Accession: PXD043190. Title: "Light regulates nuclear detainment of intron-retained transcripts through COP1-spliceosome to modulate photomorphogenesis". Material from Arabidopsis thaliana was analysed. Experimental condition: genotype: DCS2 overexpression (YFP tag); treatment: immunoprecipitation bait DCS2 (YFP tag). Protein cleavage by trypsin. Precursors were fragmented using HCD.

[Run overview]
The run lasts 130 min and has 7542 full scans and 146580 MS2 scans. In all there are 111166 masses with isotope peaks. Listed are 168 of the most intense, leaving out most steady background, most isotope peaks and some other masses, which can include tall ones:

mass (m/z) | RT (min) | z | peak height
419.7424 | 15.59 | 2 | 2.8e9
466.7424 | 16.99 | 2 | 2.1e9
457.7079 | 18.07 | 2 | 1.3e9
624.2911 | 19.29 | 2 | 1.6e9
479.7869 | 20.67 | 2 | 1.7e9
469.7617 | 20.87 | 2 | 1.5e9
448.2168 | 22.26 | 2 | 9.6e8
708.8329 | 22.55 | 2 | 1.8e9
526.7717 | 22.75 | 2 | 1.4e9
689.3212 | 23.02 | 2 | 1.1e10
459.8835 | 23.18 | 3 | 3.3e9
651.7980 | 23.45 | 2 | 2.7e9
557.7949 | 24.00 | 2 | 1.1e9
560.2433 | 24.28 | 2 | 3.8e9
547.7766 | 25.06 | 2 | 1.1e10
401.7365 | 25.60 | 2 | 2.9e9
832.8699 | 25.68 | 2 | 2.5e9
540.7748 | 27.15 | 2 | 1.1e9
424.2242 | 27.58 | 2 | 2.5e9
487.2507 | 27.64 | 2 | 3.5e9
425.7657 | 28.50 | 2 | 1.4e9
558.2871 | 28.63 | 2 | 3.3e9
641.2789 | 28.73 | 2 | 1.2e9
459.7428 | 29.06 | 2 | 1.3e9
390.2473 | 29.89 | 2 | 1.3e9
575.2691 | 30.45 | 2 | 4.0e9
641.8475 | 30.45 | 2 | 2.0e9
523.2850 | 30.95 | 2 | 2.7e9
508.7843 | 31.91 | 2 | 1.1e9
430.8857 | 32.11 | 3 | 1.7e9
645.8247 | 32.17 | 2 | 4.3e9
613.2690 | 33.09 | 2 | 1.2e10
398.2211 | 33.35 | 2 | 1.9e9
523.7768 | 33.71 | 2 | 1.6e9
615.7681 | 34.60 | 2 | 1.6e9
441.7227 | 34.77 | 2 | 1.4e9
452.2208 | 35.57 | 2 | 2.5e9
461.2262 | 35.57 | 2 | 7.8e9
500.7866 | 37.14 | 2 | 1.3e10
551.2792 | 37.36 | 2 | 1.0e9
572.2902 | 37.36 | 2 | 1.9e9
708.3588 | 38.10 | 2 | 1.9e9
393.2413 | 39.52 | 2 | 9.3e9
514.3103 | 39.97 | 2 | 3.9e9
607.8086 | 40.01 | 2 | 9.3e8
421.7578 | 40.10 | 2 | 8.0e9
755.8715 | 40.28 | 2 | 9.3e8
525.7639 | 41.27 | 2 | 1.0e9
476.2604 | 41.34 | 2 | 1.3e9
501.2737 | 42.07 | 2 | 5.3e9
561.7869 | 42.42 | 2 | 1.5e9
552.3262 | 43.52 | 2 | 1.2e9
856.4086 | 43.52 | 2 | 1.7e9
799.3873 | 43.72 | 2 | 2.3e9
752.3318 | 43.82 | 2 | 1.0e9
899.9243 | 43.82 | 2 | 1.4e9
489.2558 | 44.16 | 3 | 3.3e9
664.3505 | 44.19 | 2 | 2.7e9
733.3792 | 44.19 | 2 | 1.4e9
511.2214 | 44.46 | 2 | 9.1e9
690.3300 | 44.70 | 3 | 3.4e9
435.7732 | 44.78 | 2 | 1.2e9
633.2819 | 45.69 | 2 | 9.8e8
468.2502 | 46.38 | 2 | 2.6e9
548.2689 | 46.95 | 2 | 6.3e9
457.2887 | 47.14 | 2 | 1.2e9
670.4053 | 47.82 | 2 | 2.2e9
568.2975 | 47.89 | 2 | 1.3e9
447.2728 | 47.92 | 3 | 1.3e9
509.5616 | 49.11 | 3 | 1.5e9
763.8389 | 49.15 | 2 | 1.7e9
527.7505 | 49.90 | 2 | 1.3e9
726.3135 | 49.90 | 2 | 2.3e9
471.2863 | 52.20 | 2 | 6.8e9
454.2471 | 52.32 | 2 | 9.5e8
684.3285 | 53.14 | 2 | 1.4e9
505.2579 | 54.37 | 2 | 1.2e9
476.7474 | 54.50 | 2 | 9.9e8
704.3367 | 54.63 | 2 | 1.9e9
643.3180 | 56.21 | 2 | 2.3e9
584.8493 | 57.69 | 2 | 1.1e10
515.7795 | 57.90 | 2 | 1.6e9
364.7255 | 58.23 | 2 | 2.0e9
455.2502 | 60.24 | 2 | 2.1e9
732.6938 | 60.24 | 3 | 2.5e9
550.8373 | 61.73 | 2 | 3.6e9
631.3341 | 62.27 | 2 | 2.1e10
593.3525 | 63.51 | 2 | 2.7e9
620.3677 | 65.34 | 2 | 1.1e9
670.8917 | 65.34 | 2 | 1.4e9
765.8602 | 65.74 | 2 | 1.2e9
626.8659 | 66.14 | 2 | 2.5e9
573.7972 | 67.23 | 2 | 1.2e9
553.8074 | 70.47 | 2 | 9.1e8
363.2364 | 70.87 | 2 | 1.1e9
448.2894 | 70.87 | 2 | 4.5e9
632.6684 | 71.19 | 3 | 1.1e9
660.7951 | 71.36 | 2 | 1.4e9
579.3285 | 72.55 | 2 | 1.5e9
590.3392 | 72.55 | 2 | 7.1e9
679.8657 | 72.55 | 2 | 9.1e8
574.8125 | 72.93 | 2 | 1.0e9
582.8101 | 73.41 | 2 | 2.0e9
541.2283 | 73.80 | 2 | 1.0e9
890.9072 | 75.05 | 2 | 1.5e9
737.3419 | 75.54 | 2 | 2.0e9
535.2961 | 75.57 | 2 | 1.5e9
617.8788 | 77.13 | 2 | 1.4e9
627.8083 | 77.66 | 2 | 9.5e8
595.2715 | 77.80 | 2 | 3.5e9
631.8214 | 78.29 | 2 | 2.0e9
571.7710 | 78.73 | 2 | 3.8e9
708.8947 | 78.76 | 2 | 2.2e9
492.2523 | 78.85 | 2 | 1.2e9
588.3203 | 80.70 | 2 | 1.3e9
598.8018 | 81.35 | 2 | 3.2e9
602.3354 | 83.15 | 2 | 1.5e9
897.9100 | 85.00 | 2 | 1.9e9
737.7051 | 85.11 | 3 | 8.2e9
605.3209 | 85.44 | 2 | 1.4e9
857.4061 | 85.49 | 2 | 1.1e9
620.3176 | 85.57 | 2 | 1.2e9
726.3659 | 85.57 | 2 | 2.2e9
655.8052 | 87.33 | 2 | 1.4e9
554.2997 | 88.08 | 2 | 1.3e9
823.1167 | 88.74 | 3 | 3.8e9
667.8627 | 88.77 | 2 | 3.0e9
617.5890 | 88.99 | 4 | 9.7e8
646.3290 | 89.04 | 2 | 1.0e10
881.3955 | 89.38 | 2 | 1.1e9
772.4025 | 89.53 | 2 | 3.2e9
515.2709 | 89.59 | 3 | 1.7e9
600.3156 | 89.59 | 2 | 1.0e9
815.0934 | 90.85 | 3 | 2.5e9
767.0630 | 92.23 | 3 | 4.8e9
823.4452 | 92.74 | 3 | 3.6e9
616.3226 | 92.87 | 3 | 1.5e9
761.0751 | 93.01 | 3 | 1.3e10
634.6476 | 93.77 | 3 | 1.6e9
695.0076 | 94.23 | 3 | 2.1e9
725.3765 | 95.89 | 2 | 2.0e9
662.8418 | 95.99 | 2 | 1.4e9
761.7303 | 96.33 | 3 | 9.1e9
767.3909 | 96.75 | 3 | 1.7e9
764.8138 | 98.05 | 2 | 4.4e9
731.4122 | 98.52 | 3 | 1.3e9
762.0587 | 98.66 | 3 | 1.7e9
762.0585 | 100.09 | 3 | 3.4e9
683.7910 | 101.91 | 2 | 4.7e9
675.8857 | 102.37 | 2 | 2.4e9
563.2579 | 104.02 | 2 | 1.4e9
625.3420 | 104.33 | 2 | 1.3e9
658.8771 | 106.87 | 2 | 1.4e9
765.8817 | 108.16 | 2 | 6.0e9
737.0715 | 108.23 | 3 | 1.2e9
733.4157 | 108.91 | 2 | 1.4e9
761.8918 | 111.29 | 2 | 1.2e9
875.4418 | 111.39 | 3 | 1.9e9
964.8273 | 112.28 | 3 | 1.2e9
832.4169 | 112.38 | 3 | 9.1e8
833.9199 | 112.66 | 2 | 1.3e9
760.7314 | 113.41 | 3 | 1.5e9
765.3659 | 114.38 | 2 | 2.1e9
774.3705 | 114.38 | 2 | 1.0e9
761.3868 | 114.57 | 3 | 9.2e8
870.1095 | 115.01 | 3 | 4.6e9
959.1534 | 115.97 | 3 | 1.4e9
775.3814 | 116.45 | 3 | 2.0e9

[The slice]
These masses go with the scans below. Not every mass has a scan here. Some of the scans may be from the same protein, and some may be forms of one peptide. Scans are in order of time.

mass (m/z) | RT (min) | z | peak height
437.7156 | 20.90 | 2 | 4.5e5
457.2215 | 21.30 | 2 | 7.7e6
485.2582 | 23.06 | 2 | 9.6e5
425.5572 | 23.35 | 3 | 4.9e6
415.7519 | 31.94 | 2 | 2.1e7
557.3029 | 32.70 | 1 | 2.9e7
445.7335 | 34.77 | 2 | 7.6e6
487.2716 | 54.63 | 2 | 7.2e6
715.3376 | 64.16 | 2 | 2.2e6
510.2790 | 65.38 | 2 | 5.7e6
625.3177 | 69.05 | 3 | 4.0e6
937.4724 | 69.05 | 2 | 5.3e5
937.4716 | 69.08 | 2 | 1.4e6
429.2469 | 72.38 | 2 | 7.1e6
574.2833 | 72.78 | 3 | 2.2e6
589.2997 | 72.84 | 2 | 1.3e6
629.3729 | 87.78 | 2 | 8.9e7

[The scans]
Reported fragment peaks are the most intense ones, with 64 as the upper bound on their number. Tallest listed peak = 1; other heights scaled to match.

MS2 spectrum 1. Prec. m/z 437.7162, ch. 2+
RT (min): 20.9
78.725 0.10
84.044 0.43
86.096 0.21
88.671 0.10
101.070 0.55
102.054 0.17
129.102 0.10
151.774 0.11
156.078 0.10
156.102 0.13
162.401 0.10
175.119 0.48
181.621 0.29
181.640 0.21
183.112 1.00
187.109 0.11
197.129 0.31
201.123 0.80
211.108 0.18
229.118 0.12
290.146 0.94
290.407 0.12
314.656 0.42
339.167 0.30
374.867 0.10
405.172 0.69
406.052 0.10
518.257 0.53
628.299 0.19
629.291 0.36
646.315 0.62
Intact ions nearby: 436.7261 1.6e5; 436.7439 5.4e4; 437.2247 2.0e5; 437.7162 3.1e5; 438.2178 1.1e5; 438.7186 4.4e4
Top hit: EVQIDDR
Confidence in the match: secure, 99%
Also possible: none
Assigned peaks: {"84.04": "E-18 immonium", "86.10": "L/I immonium", "101.07": "Q immonium", "102.05": "a1", "175.12": "y1", "201.12": "a2", "211.11": "b2-18", "229.12": "b2", "290.15": "y2", "314.66": "y5-18^2", "339.17": "b3-18", "405.17": "y3", "518.26": "y4", "628.30": "y5-18", "629.29": "y5-17", "646.32": "y5"}

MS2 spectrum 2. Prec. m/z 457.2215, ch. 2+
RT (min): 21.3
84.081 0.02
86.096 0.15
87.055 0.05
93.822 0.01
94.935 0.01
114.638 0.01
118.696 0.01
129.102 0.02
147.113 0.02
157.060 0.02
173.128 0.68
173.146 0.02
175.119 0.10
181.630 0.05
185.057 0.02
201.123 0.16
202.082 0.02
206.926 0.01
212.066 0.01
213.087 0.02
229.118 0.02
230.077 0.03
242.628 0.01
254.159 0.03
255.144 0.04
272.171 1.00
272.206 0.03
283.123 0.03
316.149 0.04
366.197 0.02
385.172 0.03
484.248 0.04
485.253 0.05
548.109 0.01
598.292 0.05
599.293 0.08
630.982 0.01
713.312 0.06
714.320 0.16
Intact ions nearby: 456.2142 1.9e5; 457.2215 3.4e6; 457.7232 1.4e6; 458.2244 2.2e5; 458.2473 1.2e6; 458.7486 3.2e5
Top hit: SLDNPDPR
Confidence in the match: secure, 98%
Also possible: none
Assigned peaks: {"86.10": "L/I immonium", "87.06": "N immonium", "173.13": "a2", "175.12": "y1", "201.12": "b2", "202.08": "int DN-28", "213.09": "int PD", "229.12": "int LD", "230.08": "int DN", "242.63": "y4^2", "254.16": "y2-18", "255.14": "y2-17", "272.17": "y2", "316.15": "b3", "484.25": "y4", "598.29": "y5", "713.31": "y6"}

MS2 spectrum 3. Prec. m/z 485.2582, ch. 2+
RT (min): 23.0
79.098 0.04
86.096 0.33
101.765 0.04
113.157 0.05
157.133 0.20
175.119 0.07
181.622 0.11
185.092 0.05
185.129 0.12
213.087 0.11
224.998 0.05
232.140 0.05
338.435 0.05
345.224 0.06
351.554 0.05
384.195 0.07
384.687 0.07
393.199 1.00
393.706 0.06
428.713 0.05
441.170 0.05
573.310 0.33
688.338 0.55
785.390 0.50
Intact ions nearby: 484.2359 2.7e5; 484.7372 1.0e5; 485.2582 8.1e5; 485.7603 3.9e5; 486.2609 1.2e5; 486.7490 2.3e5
Top hit: IAPDNNIGR
Confidence in the match: secure, 99%
Also possible: none
Assigned peaks: {"86.10": "L/I immonium", "157.13": "a2", "175.12": "y1", "185.09": "int PD-28", "185.13": "b2", "213.09": "int PD", "232.14": "y2", "345.22": "y3", "384.20": "y7-18^2", "384.69": "y7-17^2", "393.20": "y7^2", "428.71": "y8^2", "441.17": "int PDNN", "573.31": "y5", "688.34": "y6", "785.39": "y7"}

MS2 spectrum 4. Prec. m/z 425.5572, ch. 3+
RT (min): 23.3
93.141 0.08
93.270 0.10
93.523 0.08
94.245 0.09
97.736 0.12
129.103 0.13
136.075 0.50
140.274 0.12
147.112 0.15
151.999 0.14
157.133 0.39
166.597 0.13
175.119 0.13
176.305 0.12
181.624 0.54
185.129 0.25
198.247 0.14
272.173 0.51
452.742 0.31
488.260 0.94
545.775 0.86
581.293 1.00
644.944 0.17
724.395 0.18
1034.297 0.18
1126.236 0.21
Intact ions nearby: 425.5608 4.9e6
Top hit: LADAYQNARPR
Confidence in the match: secure, 99%
Also possible: none
Assigned peaks: {"136.08": "Y immonium", "157.13": "a2", "175.12": "y1", "185.13": "b2", "272.17": "y2", "452.74": "y7^2", "488.26": "y8^2", "545.78": "y9^2", "581.29": "y10^2"}

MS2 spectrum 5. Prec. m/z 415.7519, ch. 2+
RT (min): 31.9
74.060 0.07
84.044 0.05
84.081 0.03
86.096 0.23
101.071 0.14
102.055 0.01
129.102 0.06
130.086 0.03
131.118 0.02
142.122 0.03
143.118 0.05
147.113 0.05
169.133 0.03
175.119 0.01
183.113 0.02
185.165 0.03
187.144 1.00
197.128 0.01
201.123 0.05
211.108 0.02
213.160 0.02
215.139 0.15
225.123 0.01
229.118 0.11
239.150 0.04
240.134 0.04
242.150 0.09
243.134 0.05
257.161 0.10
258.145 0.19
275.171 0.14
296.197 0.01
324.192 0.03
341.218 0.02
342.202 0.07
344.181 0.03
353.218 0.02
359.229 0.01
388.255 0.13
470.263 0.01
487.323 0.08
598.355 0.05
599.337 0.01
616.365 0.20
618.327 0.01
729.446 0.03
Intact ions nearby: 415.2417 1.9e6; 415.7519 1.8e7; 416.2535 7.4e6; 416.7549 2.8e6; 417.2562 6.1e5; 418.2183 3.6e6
Top hit: TLEVIQK
Confidence in the match: secure, 99%
Also possible: none
Assigned peaks: {"74.06": "a1", "84.04": "E-18 immonium", "84.08": "K-17 immonium", "86.10": "L/I immonium", "101.07": "Q immonium", "102.06": "E immonium", "129.10": "y1-18", "130.09": "y1-17", "147.11": "y1", "185.17": "int VI-28", "187.14": "a2", "197.13": "b2-18", "201.12": "int EV-28", "211.11": "int EV-18", "213.16": "int VI", "215.14": "b2", "225.12": "int LE-18", "229.12": "int EV", "242.15": "int IQ", "243.13": "int LE", "257.16": "y2-18", "258.15": "y2-17", "275.17": "y2", "324.19": "int LEV-18", "341.22": "int VIQ", "342.20": "int LEV", "344.18": "b3", "388.26": "y3", "470.26": "int EVIQ", "487.32": "y4", "598.36": "y5-18", "599.34": "y5-17", "616.37": "y5", "729.45": "y6"}

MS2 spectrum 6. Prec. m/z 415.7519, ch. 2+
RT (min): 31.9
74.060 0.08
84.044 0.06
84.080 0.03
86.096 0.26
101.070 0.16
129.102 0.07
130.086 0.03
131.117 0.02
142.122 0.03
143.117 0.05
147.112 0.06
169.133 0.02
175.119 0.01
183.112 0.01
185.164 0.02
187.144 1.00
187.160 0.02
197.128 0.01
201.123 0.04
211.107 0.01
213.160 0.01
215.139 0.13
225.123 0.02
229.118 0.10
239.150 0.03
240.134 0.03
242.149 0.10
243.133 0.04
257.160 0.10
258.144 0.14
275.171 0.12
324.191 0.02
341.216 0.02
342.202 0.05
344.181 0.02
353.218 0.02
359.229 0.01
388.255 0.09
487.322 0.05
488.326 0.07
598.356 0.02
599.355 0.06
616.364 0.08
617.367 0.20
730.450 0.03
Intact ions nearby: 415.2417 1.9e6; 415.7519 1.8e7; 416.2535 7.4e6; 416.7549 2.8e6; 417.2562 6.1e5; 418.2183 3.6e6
The same precursor as scan 5 and at about the same time. Recurring here: that scan's b2, b3, y1, y2, y3, y4 and y5.
Top hit: TLEVIQK
Confidence in the match: secure, 99%
Also possible: none
Assigned peaks: {"74.06": "a1", "84.04": "E-18 immonium", "84.08": "K-17 immonium", "86.10": "L/I immonium", "101.07": "Q immonium", "129.10": "y1-18", "130.09": "y1-17", "147.11": "y1", "185.16": "int VI-28", "187.14": "a2", "197.13": "b2-18", "201.12": "int EV-28", "211.11": "int EV-18", "213.16": "int VI", "215.14": "b2", "225.12": "int LE-18", "229.12": "int EV", "242.15": "int IQ", "243.13": "int LE", "257.16": "y2-18", "258.14": "y2-17", "275.17": "y2", "324.19": "int LEV-18", "341.22": "int VIQ", "342.20": "int LEV", "344.18": "b3", "388.26": "y3", "487.32": "y4", "598.36": "y5-18", "616.36": "y5"}

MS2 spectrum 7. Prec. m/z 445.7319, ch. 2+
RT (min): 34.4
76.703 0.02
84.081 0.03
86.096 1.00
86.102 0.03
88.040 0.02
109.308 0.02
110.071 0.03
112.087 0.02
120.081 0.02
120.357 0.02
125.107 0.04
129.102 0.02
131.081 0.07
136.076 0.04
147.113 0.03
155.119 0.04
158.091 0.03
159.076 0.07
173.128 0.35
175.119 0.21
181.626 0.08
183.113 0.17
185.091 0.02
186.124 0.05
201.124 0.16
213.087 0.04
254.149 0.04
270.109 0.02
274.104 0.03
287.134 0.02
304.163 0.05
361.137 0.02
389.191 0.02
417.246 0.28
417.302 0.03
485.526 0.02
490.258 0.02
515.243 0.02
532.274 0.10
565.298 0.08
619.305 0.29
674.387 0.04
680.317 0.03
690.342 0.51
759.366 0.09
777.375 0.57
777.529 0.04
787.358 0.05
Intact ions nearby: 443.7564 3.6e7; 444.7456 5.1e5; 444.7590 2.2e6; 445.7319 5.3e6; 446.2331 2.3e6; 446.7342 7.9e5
Top hit: LSASDIER
Confidence in the match: secure, 99%
Also possible: none
Assigned peaks: {"86.10": "L/I immonium", "88.04": "D immonium", "112.09": "R-17 immonium", "131.08": "int SA-28", "158.09": "y1-17", "159.08": "int SA", "173.13": "a2", "175.12": "y1", "183.11": "b2-18", "201.12": "b2", "254.15": "b3-18", "274.10": "int ASD", "287.13": "y2-17", "304.16": "y2", "361.14": "int SASD", "389.19": "y7^2", "417.25": "y3", "515.24": "y4-17", "532.27": "y4", "619.31": "y5", "690.34": "y6", "759.37": "y7-18", "777.38": "y7"}

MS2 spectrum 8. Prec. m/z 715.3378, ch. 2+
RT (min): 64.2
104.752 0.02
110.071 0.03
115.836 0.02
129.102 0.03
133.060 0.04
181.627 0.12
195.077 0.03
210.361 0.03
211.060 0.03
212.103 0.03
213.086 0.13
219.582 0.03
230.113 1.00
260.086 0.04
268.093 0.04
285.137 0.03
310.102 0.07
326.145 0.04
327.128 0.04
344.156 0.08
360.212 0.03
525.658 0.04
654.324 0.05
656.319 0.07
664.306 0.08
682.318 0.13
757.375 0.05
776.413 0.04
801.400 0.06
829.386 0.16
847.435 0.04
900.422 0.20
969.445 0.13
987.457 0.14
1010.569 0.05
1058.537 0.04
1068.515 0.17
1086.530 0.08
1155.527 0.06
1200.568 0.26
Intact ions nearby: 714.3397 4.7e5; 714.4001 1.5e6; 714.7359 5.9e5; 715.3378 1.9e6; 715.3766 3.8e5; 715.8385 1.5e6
Top hit: DGSLATHFASVNPN
Confidence in the match: secure, 99%
Also possible: none
Assigned peaks: {"110.07": "H immonium", "133.06": "y1", "212.10": "y2-18", "213.09": "y2-17", "230.11": "y2", "260.09": "b3", "285.14": "int HF", "326.15": "y3-18", "327.13": "y3-17", "344.16": "y3", "654.32": "a7", "664.31": "b7-18", "682.32": "b7", "829.39": "b8", "900.42": "b9", "969.45": "b10-18", "987.46": "b10", "1068.52": "b11-18", "1086.53": "b11", "1200.57": "b12"}

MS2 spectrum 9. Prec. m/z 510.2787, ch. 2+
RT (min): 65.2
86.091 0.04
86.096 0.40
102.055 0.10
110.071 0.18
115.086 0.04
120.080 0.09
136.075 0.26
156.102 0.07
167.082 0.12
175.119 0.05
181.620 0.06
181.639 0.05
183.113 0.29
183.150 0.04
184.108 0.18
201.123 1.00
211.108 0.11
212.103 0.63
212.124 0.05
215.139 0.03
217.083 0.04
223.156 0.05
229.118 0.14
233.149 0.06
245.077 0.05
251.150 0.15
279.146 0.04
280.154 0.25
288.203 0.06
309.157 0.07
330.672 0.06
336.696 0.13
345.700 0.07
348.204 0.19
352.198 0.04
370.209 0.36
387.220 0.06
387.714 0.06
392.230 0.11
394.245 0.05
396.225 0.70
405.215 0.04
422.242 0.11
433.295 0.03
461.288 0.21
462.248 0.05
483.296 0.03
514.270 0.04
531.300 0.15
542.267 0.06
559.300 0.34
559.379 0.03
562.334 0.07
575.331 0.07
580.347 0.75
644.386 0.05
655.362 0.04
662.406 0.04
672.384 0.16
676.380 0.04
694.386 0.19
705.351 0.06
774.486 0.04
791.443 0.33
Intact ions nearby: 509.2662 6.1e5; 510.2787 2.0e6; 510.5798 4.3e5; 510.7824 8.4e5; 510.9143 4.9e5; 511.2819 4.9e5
Top hit: EVPNPIHLT
Confidence in the match: secure, 99%
Also possible: none
Assigned peaks: {"86.10": "L/I immonium", "102.06": "a1", "110.07": "H immonium", "184.11": "int PN-28", "201.12": "a2", "211.11": "b2-18", "212.10": "int PN", "215.14": "y2-18", "223.16": "int IH-28", "229.12": "b2", "233.15": "y2", "251.15": "int IH", "309.16": "int PNP", "348.20": "int PIH", "352.20": "y3-18", "370.21": "y3", "387.22": "y7-18^2", "387.71": "y7-17^2", "396.23": "y7^2", "422.24": "int PNPI", "461.29": "int PIHL", "462.25": "int NPIH", "483.30": "y4", "559.30": "int PNPIH", "562.33": "y5-18", "580.35": "y5", "672.38": "int PNPIHL", "676.38": "y6-18", "694.39": "y6", "791.44": "y7"}

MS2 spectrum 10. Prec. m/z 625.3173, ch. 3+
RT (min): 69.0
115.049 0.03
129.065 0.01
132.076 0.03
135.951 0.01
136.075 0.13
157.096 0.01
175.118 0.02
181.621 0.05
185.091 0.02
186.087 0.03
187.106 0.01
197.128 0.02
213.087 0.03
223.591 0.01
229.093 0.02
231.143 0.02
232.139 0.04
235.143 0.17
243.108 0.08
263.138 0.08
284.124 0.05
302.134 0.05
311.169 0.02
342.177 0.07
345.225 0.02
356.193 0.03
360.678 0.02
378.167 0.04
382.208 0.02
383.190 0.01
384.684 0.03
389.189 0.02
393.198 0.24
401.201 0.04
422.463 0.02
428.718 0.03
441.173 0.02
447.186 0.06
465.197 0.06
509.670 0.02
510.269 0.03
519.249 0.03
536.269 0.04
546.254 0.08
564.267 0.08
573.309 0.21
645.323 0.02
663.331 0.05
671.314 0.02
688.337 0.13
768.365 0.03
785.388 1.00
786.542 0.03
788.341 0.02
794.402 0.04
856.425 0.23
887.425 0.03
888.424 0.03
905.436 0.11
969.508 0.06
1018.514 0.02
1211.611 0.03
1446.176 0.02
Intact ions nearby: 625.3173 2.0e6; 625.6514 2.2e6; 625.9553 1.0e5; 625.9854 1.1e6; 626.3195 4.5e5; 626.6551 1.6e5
Compared with scan 3, this peptide measures about 904.43 Da heavier. The peaks in common include that scan's y1, y2, y3, y5, y6, y7, y7^2 and y8^2.
Top hit: YVDSVVGGQIAPDNNIGR
Confidence in the match: secure, 99%
Also possible: none
Assigned peaks: {"115.05": "int GG", "136.08": "Y immonium", "157.10": "int VG", "175.12": "y1", "185.09": "int PD-28", "186.09": "int GQ", "187.11": "int SV", "213.09": "int PD", "229.09": "int NN", "232.14": "y2", "235.14": "a2", "243.11": "int GGQ", "263.14": "b2", "284.12": "int APD", "302.13": "int VDS", "342.18": "int NNI", "345.23": "y3", "356.19": "int GGQI", "378.17": "b3", "384.68": "y7-17^2", "393.20": "y7^2", "401.20": "int VDSV", "428.72": "y8^2", "441.17": "int PDNN", "447.19": "b4-18", "465.20": "b4", "536.27": "a5", "546.25": "b5-18", "564.27": "b5", "573.31": "y5", "645.32": "b6-18", "663.33": "b6", "671.31": "y6-17", "688.34": "y6", "768.37": "y7-17", "785.39": "y7", "856.43": "y8", "887.43": "b9-18", "888.42": "b9-18+i", "905.44": "b9", "969.51": "y9", "1018.51": "b10", "1211.61": "y12"}

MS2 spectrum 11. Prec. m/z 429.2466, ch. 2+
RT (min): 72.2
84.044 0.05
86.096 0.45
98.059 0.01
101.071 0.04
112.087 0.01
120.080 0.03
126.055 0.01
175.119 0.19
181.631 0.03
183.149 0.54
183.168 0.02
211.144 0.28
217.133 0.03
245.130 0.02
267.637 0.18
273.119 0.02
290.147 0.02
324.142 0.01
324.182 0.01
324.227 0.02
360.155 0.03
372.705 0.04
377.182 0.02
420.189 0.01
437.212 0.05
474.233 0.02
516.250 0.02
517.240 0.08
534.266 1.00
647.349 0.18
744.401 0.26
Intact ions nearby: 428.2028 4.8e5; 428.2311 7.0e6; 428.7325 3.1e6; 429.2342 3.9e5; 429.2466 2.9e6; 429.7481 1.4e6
Top hit: IPLPFDR
Confidence in the match: secure, 99%
Also possible: none
Assigned peaks: {"86.10": "L/I immonium", "112.09": "R-17 immonium", "120.08": "F immonium", "175.12": "y1", "183.15": "a2", "211.14": "b2", "217.13": "int PF-28", "245.13": "int PF", "267.64": "y4^2", "273.12": "y2-17", "290.15": "y2", "324.18": "y5^2", "324.23": "b3", "360.16": "int PFD", "372.71": "y6^2", "420.19": "y3-17", "437.21": "y3", "516.25": "y4-18", "517.24": "y4-17", "534.27": "y4", "647.35": "y5", "744.40": "y6"}

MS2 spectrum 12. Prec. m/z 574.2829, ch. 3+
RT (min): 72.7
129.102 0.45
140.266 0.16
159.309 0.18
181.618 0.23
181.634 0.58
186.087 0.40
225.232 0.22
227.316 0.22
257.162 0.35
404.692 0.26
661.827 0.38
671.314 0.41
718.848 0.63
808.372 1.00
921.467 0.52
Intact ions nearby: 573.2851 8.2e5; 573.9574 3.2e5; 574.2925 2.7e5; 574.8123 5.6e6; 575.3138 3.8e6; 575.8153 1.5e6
Top hit: GAGVNGGSSLIHDFYAR
Confidence in the match: probable, 90%
Also possible: none
Assigned peaks: {"186.09": "b3", "404.69": "y6^2", "661.83": "y12^2", "671.31": "y5", "718.85": "y13^2", "808.37": "y6"}

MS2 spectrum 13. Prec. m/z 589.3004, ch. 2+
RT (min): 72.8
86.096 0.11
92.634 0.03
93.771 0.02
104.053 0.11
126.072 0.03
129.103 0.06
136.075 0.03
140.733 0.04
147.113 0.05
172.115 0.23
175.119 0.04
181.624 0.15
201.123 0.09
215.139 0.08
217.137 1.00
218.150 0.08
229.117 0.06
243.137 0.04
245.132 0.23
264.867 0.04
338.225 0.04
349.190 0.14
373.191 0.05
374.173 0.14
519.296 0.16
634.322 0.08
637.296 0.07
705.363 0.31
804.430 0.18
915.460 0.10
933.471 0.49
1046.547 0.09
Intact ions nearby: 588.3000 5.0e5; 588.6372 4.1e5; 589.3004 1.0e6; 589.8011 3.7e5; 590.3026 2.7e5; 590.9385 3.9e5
Top hit: MIEVADGLMAK
Confidence in the match: secure, 99%
Also possible: none
Assigned peaks: {"86.10": "L/I immonium", "104.05": "M immonium", "129.10": "y1-18", "147.11": "y1", "201.12": "y2-17", "217.14": "a2", "218.15": "y2", "229.12": "int EV", "245.13": "b2", "349.19": "y3", "373.19": "int GLMA", "374.17": "b3", "519.30": "y5", "634.32": "y6", "705.36": "y7", "804.43": "y8", "915.46": "y9-18", "933.47": "y9", "1046.55": "y10"}

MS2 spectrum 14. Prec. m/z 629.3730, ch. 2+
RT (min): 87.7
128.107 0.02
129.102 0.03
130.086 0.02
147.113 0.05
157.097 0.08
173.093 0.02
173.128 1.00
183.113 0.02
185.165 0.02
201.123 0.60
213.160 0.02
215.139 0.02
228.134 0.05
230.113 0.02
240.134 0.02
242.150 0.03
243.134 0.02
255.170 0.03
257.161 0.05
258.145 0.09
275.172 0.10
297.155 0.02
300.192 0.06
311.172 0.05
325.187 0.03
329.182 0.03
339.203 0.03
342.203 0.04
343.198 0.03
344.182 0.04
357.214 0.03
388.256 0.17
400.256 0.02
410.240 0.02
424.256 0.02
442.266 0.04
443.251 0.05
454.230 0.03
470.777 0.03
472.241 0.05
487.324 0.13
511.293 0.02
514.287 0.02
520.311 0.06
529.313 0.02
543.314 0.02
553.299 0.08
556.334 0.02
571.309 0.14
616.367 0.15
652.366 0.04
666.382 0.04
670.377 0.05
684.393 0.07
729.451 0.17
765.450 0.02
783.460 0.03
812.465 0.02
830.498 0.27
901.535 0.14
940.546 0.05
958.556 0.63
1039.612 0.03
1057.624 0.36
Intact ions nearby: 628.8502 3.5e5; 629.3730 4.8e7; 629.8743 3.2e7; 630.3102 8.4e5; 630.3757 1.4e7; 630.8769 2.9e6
Compared with scan 5, this peptide measures about 427.24 Da heavier. Recurring here: that scan's y1, y2, y3, y4, y5 and y6.
Top hit: SIVGATLEVIQK
Confidence in the match: secure, 99%
Also possible: none
Assigned peaks: {"129.10": "y1-18", "130.09": "y1-17", "147.11": "y1", "157.10": "int VG", "173.09": "int AT", "173.13": "a2", "183.11": "b2-18", "185.17": "int IV-28", "201.12": "b2", "213.16": "int IV", "215.14": "int TL", "228.13": "int VGA", "230.11": "int GAT", "242.15": "int IQ", "243.13": "int LE", "257.16": "y2-18", "258.15": "y2-17", "275.17": "y2", "300.19": "b3", "329.18": "int VGAT", "339.20": "b4-18", "342.20": "int LEV", "343.20": "int GATL", "344.18": "int TLE", "357.21": "b4", "388.26": "y3", "410.24": "b5-18", "442.27": "y8-18^2", "443.25": "int TLEV", "470.78": "y9-18^2", "487.32": "y4", "520.31": "y10-18^2", "529.31": "y10^2", "616.37": "y5", "729.45": "y6", "830.50": "y7", "901.54": "y8", "940.55": "y9-18", "958.56": "y9", "1039.61": "y10-18", "1057.62": "y10"}

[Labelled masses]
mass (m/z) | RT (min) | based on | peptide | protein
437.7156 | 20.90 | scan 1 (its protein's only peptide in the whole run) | EVQIDDR | RABG3C (or a close relative) (rests on one peptide)
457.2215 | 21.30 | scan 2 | SLDNPDPR | DUF3700 domain-containing protein (A0A178U6D3)
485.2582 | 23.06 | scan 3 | IAPDNNIGR | TIF3F1
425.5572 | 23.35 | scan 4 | LADAYQNARPR | S-adenosyl-L-methionine-dependent methyltransferases superfamily protein (F4I0B5)
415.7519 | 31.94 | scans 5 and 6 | TLEVIQK | RPL24B (or a close relative)
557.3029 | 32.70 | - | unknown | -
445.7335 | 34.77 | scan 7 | LSASDIER | S-adenosyl-L-methionine-dependent methyltransferases superfamily protein (F4I0B5)
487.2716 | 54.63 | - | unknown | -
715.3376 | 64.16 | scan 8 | DGSLATHFASVNPN | DUF3700 domain-containing protein (A0A178U6D3)
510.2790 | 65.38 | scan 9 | EVPNPIHLT | TIF3F1
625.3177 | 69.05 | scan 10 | YVDSVVGGQIAPDNNIGR | TIF3F1
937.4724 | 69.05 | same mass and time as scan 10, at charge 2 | YVDSVVGGQIAPDNNIGR | TIF3F1
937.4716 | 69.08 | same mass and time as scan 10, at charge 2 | YVDSVVGGQIAPDNNIGR | TIF3F1
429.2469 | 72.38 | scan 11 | IPLPFDR | DAAT
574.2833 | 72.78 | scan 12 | GAGVNGGSSLIHDFYAR | TIF3F1
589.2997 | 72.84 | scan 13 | MIEVADGLMAK | NAP1
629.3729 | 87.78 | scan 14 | SIVGATLEVIQK | RPL24B (or a close relative)

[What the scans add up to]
- Scans 2 and 8: 2 peptides of DUF3700 domain-containing protein (At5g43830, A0A178U6D3). These scans cover residues 30-43 and 58-65 of its 251 residues.
- Scans 3, 9, 10 and 12: 4 peptides of Eukaryotic translation initiation factor 3 subunit F (TIF3F1, O04202). These scans cover residues 113-138 and 221-238 of its 293 residues.
- Scans 4 and 7: 2 peptides of S-adenosyl-L-methionine-dependent methyltransferases superfamily protein (At1g55450, F4I0B5). These scans cover residues 8-18 and 267-274 of its 320 residues.
- Scans 5, 6 and 14: 2 peptides of Large ribosomal subunit protein eL24y (RPL24B, P38666). These scans cover residues 84-95 of its 163 residues. Each could also come from a close relative.